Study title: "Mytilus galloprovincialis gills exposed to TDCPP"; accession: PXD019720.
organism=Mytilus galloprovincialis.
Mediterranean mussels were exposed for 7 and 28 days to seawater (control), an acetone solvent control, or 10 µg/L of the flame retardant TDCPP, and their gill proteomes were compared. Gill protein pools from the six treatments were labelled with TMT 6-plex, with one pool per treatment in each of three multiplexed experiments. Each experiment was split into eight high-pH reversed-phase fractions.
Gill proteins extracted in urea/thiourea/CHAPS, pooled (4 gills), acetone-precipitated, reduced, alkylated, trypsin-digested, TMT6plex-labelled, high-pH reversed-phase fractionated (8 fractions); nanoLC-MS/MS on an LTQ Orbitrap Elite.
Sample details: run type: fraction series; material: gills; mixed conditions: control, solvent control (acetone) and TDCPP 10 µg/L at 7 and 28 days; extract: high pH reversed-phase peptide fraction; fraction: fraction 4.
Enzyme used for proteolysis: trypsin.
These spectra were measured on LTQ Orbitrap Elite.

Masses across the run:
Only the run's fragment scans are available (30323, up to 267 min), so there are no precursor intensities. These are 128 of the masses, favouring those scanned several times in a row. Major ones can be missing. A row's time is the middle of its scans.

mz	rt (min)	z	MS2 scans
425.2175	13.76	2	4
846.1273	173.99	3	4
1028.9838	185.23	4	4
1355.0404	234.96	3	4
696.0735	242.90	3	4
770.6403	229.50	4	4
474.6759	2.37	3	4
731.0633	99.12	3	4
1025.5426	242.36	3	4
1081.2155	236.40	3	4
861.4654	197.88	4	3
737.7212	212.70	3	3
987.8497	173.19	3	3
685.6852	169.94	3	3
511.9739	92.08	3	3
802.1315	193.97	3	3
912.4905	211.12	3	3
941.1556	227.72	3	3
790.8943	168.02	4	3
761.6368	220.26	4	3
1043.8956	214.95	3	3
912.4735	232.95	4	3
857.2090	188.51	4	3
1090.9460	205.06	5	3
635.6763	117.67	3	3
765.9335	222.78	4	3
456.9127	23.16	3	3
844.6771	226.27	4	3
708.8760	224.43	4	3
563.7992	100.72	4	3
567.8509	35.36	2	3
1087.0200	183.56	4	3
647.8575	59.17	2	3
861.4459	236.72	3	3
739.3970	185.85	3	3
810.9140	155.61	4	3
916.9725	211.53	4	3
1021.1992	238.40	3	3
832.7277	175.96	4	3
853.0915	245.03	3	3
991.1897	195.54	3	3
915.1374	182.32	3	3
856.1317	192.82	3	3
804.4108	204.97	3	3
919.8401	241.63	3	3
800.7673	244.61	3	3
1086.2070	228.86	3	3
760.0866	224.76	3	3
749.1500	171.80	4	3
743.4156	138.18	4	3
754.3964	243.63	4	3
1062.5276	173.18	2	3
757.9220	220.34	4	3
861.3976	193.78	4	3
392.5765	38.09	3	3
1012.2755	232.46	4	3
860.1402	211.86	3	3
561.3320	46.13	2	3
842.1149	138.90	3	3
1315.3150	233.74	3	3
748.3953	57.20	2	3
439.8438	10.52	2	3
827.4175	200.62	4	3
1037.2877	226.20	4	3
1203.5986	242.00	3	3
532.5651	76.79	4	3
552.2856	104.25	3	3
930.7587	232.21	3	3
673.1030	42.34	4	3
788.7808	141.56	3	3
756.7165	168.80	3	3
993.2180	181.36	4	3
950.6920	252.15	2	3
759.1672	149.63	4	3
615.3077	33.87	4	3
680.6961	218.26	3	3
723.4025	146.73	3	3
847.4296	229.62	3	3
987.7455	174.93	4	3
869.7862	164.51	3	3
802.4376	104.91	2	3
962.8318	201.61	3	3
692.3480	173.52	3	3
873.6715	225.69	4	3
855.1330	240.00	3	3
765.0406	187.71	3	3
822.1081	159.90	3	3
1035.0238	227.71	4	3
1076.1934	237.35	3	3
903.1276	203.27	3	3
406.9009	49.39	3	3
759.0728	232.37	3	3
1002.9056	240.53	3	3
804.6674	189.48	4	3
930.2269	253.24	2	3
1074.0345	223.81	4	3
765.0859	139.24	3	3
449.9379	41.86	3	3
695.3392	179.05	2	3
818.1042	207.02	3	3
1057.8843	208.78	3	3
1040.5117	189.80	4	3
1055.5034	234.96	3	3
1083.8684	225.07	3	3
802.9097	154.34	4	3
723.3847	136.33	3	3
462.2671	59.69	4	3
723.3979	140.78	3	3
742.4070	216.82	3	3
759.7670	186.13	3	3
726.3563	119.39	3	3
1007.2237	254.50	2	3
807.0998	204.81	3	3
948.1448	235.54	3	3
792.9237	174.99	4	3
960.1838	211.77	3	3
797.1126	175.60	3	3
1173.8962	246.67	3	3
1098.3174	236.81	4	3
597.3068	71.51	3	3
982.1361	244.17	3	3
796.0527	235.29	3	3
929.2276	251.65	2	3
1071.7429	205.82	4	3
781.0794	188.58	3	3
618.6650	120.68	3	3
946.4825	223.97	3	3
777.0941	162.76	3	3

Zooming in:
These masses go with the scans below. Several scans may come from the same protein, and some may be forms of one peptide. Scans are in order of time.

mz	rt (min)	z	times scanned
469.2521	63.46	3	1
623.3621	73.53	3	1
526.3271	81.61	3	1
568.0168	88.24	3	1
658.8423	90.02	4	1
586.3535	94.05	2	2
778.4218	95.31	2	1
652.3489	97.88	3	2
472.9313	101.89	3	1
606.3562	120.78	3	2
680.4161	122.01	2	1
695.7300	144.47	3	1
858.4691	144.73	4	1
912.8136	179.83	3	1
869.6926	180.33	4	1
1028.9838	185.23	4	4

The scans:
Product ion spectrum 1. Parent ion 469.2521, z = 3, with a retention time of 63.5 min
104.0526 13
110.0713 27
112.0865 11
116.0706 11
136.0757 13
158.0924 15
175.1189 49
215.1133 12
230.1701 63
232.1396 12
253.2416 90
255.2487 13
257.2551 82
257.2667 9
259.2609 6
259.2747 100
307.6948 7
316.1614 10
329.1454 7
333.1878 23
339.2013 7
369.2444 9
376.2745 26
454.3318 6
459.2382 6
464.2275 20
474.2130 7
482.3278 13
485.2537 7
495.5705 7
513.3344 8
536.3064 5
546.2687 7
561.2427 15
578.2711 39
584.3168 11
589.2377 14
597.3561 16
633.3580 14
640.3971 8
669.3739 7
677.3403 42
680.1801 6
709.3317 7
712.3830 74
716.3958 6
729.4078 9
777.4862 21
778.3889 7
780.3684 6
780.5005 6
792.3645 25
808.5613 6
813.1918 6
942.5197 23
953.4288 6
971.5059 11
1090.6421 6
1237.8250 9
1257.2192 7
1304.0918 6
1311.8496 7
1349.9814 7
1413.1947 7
Peak annotations: 175.1189 y1 +R; 232.1396 y2 +G; 333.1878 y3 +T; 464.2275 y4 +M; 578.2711 y5 +N; 677.3403 y6 +V; 792.3645 y7 +D; 307.6948 b3²⁺ +[+229.1629]-RID; 729.4078 b4 +D; 942.5197 b6 +VN; 158.0924 y1-NH3; 215.1133 y2-NH3; 316.1614 y3-NH3; 561.2427 y5-NH3; 482.3278 b2-NH3; 597.3561 b3-NH3; 712.3830 b4-NH3; 329.1454 internal DVN; 104.0526 imm(M); 112.0865 imm(R-NH3); 230.1701 cleaved tag
Peptide: [+229.1629]-RIDDVNMTGR (confidence 99%)

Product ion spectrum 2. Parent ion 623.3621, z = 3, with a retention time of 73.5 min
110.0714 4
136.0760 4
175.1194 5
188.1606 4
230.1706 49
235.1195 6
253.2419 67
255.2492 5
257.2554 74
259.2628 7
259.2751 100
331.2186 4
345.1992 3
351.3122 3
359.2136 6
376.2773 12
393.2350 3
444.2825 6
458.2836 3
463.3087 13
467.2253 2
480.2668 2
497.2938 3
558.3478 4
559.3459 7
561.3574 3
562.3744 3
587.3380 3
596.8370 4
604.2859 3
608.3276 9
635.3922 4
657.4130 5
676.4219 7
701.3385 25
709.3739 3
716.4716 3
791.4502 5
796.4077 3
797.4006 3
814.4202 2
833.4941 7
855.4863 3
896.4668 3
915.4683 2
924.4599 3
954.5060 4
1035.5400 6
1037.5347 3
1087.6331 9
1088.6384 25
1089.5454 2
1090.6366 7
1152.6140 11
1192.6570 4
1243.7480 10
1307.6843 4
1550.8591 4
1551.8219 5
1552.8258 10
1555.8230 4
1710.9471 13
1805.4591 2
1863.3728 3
Peak annotations: 376.2773 y1 +K[+229.1629]; 463.3087 y2 +S; 562.3744 y3 +V; 676.4219 y4 +N; 791.4502 y5 +D; 954.5060 y6 +Y; 1152.6140 y8 +PT; 359.2136 b1 +[+229.1629]-E; 716.4716 b2 +K[+229.1629]; 1192.6570 b6; 596.8370 b6²⁺; 331.2186 a1; 136.0760 imm(Y); 230.1706 cleaved tag
Peptide: [+229.1629]-EK[+229.1629]PTYDNVSK[+229.1629] (confidence 90%)

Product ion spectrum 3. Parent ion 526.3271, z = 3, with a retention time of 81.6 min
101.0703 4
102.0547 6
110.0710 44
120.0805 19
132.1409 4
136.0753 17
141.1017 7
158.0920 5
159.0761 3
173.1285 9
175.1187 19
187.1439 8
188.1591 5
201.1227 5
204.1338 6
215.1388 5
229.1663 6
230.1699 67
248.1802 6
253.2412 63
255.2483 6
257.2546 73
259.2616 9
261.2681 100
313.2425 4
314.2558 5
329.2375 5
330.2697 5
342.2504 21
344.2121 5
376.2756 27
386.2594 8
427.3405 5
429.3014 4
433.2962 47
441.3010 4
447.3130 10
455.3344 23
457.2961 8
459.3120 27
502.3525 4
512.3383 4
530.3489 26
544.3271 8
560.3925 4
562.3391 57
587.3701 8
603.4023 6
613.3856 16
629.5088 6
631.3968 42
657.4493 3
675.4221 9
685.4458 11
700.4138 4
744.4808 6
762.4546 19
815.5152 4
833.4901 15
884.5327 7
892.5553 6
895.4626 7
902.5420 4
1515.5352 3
Peak annotations: 376.2756 y1 +K[+229.1629]; 433.2962 y2 +G; 562.3391 y3 +E; 675.4221 y4 +L; 762.4546 y5 +S; 833.4901 y6 +A; 459.3120 b2 +TK[+229.1629]; 530.3489 b3 +A; 631.3968 b4 +T; 744.4808 b5 +I; 815.5152 b6 +A; 902.5420 b7 +S; 544.3271 y3-H2O; 441.3010 b2-H2O; 512.3383 b3-H2O; 613.3856 b4-H2O; 884.5327 b7-H2O; 502.3525 a3; 603.4023 a4; 102.0547 imm(E); 230.1699 cleaved tag
Peptide: TK[+229.1629]ATIASLEGK[+229.1629] (confidence 99%)

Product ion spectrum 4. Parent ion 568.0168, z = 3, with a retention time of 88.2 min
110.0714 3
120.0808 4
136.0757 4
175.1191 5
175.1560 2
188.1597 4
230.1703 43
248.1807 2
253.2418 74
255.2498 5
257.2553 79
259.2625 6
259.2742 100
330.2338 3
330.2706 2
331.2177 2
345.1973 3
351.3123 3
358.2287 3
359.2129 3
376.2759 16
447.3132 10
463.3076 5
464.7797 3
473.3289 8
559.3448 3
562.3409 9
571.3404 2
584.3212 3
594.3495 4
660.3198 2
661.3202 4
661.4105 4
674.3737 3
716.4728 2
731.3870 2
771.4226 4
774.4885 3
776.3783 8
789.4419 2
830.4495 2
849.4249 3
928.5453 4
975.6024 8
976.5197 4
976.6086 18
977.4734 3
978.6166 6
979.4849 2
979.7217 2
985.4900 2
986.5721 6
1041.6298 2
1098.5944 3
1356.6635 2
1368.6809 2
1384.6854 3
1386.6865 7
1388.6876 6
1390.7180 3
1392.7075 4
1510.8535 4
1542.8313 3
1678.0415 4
Peak annotations: 376.2759 y1 +K[+229.1629]; 447.3132 y2 +A; 562.3409 y3 +D; 661.4105 y4 +V; 774.4885 y5 +L; 986.5721 y7 +PD; 716.4728 b2 +[+229.1629]-K[+229.1629]E; 928.5453 b4 +PD; 464.7797 b4²⁺; 1041.6298 b5 +L; 1098.5944 y8-NH3; 230.1703 cleaved tag
Peptide: [+229.1629]-K[+229.1629]EPDLVDAK[+229.1629] (confidence 90%)

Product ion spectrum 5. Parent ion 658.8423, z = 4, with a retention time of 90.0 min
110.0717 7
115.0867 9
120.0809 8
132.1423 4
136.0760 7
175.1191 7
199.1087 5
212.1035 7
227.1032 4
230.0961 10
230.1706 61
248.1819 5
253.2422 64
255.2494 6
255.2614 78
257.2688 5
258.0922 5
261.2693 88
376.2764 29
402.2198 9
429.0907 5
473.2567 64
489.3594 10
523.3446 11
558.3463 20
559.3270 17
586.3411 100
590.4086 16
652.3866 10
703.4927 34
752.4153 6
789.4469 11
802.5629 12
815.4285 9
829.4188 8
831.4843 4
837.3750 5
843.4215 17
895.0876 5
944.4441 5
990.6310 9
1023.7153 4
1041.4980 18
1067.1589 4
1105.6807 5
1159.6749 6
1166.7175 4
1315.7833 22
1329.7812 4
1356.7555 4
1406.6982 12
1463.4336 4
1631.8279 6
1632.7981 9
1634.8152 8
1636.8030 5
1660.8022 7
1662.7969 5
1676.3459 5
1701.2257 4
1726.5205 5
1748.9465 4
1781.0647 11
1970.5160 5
Peak annotations: 376.2764 y1 +K[+229.1629]; 523.3446 y2 +F; 652.3866 y3 +E; 789.4469 y4 +H; 402.2198 b2 +[+229.1629]-DG; 473.2567 b3 +A; 586.3411 b4 +L; 843.4215 b6 +PC[+57.0215]; 558.3463 a4; 815.4285 a6; 110.0717 imm(H); 120.0809 imm(F); 230.1706 cleaved tag
Peptide: [+229.1629]-DGALPC[+57.0215]PEC[+57.0215]EQK[+229.1629]HEFK[+229.1629] (confidence 99%)

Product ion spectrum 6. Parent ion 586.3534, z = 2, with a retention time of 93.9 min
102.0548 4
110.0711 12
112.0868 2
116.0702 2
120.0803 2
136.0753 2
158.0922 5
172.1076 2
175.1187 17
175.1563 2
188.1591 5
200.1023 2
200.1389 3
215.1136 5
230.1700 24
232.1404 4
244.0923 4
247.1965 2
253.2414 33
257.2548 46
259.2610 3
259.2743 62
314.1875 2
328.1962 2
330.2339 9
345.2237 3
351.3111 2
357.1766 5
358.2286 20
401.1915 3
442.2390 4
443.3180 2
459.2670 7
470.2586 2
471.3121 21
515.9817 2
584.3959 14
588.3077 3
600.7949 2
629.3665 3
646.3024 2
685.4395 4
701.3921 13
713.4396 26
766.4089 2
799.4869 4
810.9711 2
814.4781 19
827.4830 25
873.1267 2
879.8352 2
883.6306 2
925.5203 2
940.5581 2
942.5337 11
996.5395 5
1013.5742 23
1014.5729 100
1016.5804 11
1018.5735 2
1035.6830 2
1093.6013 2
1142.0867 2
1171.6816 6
Peak annotations: 175.1187 y1 +R; 232.1404 y2 +G; 345.2237 y3 +I; 459.2670 y4 +N; 588.3077 y5 +E; 701.3921 y6 +I; 814.4781 y7 +I; 358.2286 b1 +[+229.1629]-Q; 471.3121 b2 +I; 584.3959 b3 +I; 713.4396 b4 +E; 827.4830 b5 +N; 940.5581 b6 +I; 158.0922 y1-NH3; 215.1136 y2-NH3; 328.1962 y3-NH3; 442.2390 y4-NH3; 330.2339 a1; 443.3180 a2; 685.4395 a4; 799.4869 a5; 357.1766 internal IEN; 470.2586 internal IIEN; 102.0548 imm(E); 112.0868 imm(R-NH3); 230.1700 cleaved tag
Peptide: [+229.1629]-QIIENIGR (confidence 99%)

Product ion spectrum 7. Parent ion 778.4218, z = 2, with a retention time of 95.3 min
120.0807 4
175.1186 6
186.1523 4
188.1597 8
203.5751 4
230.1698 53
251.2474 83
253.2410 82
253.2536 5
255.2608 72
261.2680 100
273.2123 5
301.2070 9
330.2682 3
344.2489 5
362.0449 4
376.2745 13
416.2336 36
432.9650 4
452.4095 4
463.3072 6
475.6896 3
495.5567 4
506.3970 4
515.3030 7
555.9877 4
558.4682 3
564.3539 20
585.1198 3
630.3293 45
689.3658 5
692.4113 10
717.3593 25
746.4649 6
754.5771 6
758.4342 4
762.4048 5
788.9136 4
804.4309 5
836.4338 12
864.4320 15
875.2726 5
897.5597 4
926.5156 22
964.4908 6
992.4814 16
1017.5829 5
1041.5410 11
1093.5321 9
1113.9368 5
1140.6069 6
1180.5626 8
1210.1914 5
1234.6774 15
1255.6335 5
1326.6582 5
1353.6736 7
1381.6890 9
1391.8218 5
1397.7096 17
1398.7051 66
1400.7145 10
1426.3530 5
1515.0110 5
Peak annotations: 376.2745 y1 +K[+229.1629]; 463.3072 y2 +S; 564.3539 y3 +T; 692.4113 y4 +Q; 926.5156 y6 +SF; 1041.5410 y7 +D; 1140.6069 y8 +V; 1255.6335 y9 +D; 301.2070 b1 +[+229.1629]-A; 416.2336 b2 +D; 515.3030 b3 +V; 630.3293 b4 +D; 717.3593 b5 +S; 864.4320 b6 +F; 992.4814 b7 +Q; 1093.5321 b8 +T; 1180.5626 b9 +S; 273.2123 a1; 689.3658 a5; 836.4338 a6; 964.4908 a7; 120.0807 imm(F); 230.1698 cleaved tag
Peptide: [+229.1629]-ADVDSFQTSK[+229.1629] (confidence 99%)

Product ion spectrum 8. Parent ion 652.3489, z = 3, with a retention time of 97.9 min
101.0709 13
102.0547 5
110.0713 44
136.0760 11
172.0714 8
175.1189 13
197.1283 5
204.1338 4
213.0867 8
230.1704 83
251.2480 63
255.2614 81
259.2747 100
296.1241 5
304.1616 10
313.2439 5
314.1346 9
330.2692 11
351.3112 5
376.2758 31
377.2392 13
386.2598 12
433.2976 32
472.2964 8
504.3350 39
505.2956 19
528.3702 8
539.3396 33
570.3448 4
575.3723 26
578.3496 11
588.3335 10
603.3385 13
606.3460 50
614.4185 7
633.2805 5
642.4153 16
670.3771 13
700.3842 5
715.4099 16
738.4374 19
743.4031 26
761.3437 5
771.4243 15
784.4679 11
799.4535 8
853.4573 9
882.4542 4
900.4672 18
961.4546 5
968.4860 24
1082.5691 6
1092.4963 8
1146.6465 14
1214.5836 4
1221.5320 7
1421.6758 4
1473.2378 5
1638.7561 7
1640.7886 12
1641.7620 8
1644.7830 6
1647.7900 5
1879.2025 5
Peak annotations: 175.1189 y1 +R; 304.1616 y2 +E; 633.2805 y5 +AEE; 761.3437 y6 +Q; 961.4546 y8 +TV; 1092.4963 y9 +M; 1221.5320 y10 +E; 377.2392 b1 +[+229.1629]-F; 882.4542 b11-NH3²⁺; 101.0709 imm(Q); 102.0547 imm(E); 230.1704 cleaved tag
Peptide: [+229.1629]-FK[+229.1629]EMTVQAEEER (confidence 90%)

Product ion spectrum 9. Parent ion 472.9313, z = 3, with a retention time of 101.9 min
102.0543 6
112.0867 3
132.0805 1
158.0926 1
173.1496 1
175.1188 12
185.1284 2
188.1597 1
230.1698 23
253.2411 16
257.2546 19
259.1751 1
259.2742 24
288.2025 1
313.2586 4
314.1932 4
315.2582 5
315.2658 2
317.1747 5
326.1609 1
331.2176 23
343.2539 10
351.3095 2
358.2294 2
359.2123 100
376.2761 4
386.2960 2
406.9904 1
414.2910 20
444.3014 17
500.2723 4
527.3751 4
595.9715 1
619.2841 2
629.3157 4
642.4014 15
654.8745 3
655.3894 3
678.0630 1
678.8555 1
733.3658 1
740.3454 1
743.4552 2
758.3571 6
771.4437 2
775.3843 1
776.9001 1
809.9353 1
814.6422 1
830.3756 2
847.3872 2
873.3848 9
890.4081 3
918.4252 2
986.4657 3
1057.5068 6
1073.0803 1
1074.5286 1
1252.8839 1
Peak annotations: 175.1188 y1 +R; 331.2176 y2 +R; 775.3843 y5 +EEW; 890.4081 y6 +D; 1074.5286 y8 +AI; 343.2539 b1 +[+229.1629]-L; 414.2910 b2 +A; 527.3751 b3 +I; 642.4014 b4 +D; 771.4437 b5 +E; 158.0926 y1-NH3; 314.1932 y2-NH3; 500.2723 y3-NH3; 629.3157 y4-NH3; 758.3571 y5-NH3; 873.3848 y6-NH3; 986.4657 y7-NH3; 1057.5068 y8-NH3; 315.2582 a1; 386.2960 a2; 102.0543 imm(E); 112.0867 imm(R-NH3); 230.1698 cleaved tag
Peptide: [+229.1629]-LAIDEEWRR (confidence 99%)

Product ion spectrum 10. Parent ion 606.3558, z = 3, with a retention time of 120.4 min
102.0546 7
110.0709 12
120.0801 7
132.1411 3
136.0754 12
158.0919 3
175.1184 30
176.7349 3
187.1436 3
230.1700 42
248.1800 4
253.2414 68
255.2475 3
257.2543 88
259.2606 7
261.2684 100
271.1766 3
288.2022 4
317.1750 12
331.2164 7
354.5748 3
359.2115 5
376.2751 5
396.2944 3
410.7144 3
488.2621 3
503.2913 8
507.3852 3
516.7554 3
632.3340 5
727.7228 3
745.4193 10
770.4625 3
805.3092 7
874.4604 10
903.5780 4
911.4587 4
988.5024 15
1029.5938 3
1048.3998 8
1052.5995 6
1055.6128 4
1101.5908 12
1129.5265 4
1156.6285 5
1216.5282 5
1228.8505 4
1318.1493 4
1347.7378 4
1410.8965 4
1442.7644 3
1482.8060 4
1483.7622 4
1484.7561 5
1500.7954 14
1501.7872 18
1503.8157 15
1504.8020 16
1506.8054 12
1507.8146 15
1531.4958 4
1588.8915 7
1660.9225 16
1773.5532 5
Peak annotations: 175.1184 y1 +R; 288.2022 y2 +L; 503.2913 y4 +NT; 632.3340 y5 +E; 745.4193 y6 +L; 874.4604 y7 +E; 988.5024 y8 +N; 1101.5908 y9 +L; 359.2115 b1 +[+229.1629]-E; 158.0919 y1-NH3; 271.1766 y2-NH3; 1055.6128 b5-NH3; 331.2164 a1; 102.0546 imm(E); 230.1700 cleaved tag
Peptide: [+229.1629]-EK[+229.1629]LNELENTLR (confidence 99%)

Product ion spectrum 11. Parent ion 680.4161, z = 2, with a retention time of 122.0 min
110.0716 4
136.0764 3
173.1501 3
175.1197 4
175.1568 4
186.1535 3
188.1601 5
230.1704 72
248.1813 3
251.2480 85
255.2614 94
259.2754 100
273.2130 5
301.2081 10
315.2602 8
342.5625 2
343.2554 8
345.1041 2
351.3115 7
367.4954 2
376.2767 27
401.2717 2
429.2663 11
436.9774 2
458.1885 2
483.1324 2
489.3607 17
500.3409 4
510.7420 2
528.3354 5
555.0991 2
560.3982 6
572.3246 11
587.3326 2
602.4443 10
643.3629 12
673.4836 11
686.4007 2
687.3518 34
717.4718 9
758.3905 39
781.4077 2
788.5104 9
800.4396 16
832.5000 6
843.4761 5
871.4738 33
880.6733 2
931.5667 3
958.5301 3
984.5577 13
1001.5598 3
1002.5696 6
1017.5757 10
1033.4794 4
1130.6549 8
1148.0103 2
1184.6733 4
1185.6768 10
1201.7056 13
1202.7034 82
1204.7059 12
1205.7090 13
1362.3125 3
Peak annotations: 376.2767 y1 +K[+229.1629]; 489.3607 y2 +L; 602.4443 y3 +L; 717.4718 y4 +D; 832.5000 y5 +D; 1017.5757 y7 +AN; 343.2554 b1 +[+229.1629]-L; 528.3354 b3 +AN; 643.3629 b4 +D; 758.3905 b5 +D; 871.4738 b6 +L; 984.5577 b7 +L; 315.2602 a1; 500.3409 a3; 843.4761 a6; 345.1041 internal NDD; 458.1885 internal NDDL; 230.1704 cleaved tag
Peptide: [+229.1629]-LANDDLLK[+229.1629] (confidence 55%) or [+229.1629]-AQVDDLLK[+229.1629] (confidence 30%) or something else (confidence 15%)
The fragments do not clearly separate these candidates.

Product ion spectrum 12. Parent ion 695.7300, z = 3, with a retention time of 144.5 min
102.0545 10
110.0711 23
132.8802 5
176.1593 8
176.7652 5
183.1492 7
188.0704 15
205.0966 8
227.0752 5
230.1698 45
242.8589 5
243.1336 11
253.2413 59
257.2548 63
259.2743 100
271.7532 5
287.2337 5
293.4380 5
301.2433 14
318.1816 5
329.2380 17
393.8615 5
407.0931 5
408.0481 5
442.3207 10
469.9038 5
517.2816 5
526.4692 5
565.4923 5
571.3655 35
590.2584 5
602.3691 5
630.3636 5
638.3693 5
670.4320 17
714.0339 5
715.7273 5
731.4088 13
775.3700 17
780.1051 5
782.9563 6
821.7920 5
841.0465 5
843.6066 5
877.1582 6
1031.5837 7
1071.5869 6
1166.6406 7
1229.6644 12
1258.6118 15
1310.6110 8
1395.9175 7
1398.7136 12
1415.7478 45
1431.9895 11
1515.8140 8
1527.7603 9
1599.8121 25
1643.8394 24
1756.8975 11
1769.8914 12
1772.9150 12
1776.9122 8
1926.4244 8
Peak annotations: 205.0966 y1 +W; 318.1816 y2 +L; 775.3700 y6; 1415.7478 y10; 1643.8394 y12 +EV; 329.2380 b1 +[+229.1629]-V; 442.3207 b2 +I; 571.3655 b3 +E; 670.4320 b4 +V; 1398.7136 y10-NH3; 782.9563 b10-NH3²⁺; 301.2433 a1; 102.0545 imm(E); 230.1698 cleaved tag
Peptide: [+229.1629]-VIEVPAK[+229.1629]DRDGELW (confidence 99%)

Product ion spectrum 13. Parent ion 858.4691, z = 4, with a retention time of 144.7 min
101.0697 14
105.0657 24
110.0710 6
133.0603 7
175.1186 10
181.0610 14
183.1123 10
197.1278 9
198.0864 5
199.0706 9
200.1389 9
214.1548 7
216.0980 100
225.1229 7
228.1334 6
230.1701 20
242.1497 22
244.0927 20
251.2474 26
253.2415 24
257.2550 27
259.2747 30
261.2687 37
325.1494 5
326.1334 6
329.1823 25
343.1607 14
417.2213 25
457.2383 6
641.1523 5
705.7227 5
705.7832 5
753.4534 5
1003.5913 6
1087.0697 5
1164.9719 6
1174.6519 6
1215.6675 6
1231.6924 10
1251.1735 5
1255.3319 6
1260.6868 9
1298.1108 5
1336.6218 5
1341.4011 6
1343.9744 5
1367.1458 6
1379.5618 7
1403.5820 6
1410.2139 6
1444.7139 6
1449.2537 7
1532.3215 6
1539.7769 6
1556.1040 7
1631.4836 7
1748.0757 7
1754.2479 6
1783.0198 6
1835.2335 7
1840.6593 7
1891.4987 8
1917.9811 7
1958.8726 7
Peak annotations: 175.1186 y1 +R; 417.2213 y3 +NQ; 1231.6924 y8; 216.0980 b2 +SQ; 329.1823 b3 +L; 457.2383 b4 +Q; 198.0864 b2-H2O; 199.0706 b2-NH3; 343.1607 internal QVD; 101.0697 imm(Q); 230.1701 cleaved tag
Peptide: SQLQVDQLTADLNSEK[+229.1629]TVTQK[+229.1629]LDNQR (confidence 60%) or something else (confidence 40%)

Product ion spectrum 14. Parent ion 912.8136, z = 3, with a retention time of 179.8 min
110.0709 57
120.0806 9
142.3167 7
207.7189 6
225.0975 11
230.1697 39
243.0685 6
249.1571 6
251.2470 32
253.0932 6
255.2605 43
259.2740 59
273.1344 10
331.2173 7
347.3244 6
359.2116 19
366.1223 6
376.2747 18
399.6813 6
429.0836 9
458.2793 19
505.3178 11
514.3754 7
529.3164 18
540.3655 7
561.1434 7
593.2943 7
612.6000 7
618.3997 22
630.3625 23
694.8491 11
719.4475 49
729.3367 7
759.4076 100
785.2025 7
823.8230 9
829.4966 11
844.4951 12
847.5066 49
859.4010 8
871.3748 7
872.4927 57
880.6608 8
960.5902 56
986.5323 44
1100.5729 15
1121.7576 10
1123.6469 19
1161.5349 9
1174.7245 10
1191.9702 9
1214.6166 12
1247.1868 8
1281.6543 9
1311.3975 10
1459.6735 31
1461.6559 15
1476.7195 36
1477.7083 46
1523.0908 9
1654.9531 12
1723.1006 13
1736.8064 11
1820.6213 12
Peak annotations: 376.2747 y1 +K[+229.1629]; 505.3178 y2 +E; 618.3997 y3 +L; 719.4475 y4 +T; 847.5066 y5 +Q; 960.5902 y6 +I; 1123.6469 y7 +Y; 359.2116 b1 +[+229.1629]-E; 458.2793 b2 +V; 529.3164 b3 +A; 630.3625 b4 +T; 759.4076 b5 +E; 872.4927 b6 +I; 986.5323 b7 +N; 1100.5729 b8 +N; 1214.6166 b9 +N; 1476.7195 b11 +FD; 829.4966 y5-H2O; 1459.6735 b11-NH3; 331.2173 a1; 844.4951 a6; 225.0975 internal DH-CO; 253.0932 internal DH; 110.0709 imm(H); 120.0806 imm(F); 230.1697 cleaved tag
Peptide: [+229.1629]-EVATEINNNFDHYIQTLEK[+229.1629] (confidence 99%)

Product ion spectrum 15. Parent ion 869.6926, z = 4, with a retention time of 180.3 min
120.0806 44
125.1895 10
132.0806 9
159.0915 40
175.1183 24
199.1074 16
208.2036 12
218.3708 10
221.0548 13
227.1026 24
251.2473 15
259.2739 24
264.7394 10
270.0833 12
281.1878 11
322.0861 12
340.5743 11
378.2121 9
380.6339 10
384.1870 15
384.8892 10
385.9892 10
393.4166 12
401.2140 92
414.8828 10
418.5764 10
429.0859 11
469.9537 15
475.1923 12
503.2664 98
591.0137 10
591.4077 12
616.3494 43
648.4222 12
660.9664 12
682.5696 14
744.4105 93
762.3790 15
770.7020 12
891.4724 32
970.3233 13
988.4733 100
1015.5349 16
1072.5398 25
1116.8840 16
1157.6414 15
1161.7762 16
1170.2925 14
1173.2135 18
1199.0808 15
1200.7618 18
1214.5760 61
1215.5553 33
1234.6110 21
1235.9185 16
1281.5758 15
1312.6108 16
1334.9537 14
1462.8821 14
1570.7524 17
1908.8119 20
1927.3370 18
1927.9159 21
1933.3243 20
Peak annotations: 175.1183 y1 +R; 401.2140 y3 +PE; 762.3790 y6 +VFD; 988.4733 y8 +PE; 1214.5760 y10 +PE; 503.2664 b3 +[+229.1629]-GTD; 616.3494 b4 +I; 744.4105 b5 +Q; 891.4724 b6 +F; 384.1870 y3-NH3; 199.1074 internal PE-CO; 227.1026 internal PE; 120.0806 imm(F); 159.0915 imm(W)
Peptide: [+229.1629]-GTDIQFPVGAIHRDPELWPEPEVFDPER (confidence 90%)

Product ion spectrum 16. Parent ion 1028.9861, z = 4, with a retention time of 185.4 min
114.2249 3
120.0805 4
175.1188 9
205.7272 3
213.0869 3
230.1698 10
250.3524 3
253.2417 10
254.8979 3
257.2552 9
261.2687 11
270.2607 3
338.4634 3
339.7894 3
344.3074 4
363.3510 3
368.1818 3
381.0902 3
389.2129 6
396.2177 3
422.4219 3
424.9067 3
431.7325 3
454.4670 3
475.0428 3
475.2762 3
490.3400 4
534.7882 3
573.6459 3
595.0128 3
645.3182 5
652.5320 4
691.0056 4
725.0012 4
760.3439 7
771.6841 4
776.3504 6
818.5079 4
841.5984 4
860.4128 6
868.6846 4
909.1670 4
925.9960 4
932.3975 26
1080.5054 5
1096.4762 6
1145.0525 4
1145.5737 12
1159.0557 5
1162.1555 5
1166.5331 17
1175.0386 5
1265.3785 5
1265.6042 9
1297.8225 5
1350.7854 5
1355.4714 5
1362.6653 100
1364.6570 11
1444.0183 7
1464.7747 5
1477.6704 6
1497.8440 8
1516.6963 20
Peak annotations: 175.1188 y1 +R; 389.2129 y3 +VD; 776.3504 y8; 1166.5331 y12; 1265.6042 y13 +V; 1362.6653 y14 +P; 1477.6704 y15 +D; 645.3182 b3 +[+229.1629]-WND; 760.3439 b4 +D; 932.3975 b6 +GD; 213.0869 internal DP; 120.0805 imm(F); 230.1698 cleaved tag
Peptide: [+229.1629]-WNDDGDFRPPAPYRDYDNIVDPVSGFVSAGGDVDR (confidence 90%)

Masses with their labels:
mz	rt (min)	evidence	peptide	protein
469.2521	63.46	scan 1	[+229.1629]-RIDDVNMTGR	Uncharacterized protein (A0A8B6ENC1)
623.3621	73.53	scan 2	[+229.1629]-EK[+229.1629]PTYDNVSK[+229.1629]	Uncharacterized protein (A0A8B6HRK5)
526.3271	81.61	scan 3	TK[+229.1629]ATIASLEGK[+229.1629]	Myosin heavy chain (A0A8B6EPW8)
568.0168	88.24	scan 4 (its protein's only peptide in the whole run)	[+229.1629]-K[+229.1629]EPDLVDAK[+229.1629]	Protein glucosyltransferase (A0A8B6G5B1) (rests on one peptide)
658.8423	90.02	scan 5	[+229.1629]-DGALPC[+57.0215]PEC[+57.0215]EQK[+229.1629]HEFK[+229.1629]	Uncharacterized protein (A0A8B6ENC1)
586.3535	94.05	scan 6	[+229.1629]-QIIENIGR	Uncharacterized protein (A0A8B6ENC1)
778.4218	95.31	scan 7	[+229.1629]-ADVDSFQTSK[+229.1629]	Uncharacterized protein (A0A8B6EY31)
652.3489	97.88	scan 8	[+229.1629]-FK[+229.1629]EMTVQAEEER	Myosin heavy chain (A0A8B6EPW8)
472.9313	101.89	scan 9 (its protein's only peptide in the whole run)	[+229.1629]-LAIDEEWRR	Caspase 7 (A0A8B6EQN3) (rests on one peptide)
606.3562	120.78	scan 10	[+229.1629]-EK[+229.1629]LNELENTLR	Myosin heavy chain (A0A8B6EPW8)
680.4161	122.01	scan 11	[+229.1629]-LANDDLLK[+229.1629] (uncertain)	-
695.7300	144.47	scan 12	[+229.1629]-VIEVPAK[+229.1629]DRDGELW	Selenide, water dikinase (A0A8B6EP28)
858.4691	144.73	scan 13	SQLQVDQLTADLNSEK[+229.1629]TVTQK[+229.1629]LDNQR (uncertain)	Myosin heavy chain (A0A8B6EPW8), if the peptide is right
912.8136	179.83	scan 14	[+229.1629]-EVATEINNNFDHYIQTLEK[+229.1629]	Uncharacterized protein (A0A8B6ENC1)
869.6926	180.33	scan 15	[+229.1629]-GTDIQFPVGAIHRDPELWPEPEVFDPER	Uncharacterized protein (A0A8B6HRK5)
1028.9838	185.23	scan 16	[+229.1629]-WNDDGDFRPPAPYRDYDNIVDPVSGFVSAGGDVDR	Uncharacterized protein (A0A8B6EY31)

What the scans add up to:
- Scans 1, 5, 6 and 14: 4 peptides of Uncharacterized protein (MGAL_10B009204, A0A8B6ENC1). These scans cover residues 58-73, 217-226, 230-237 and 248-266 of its 691 residues.
- Scans 2 and 15: 2 peptides of Uncharacterized protein (MGAL_10B069693, A0A8B6HRK5). These scans cover residues 358-367 and 406-433 of its 511 residues.
- Scans 3, 8 and 10: 3 peptides of Myosin heavy chain (MGAL_10B062845, A0A8B6EPW8). These scans cover residues 1324-1334, 1337-1347 and 1376-1387 of its 1489 residues. Scan 13 may belong here too.
- Scans 7 and 16: 2 peptides of Uncharacterized protein (MGAL_10B092279B, A0A8B6EY31). These scans cover residues 58-67 and 75-109 of its 177 residues.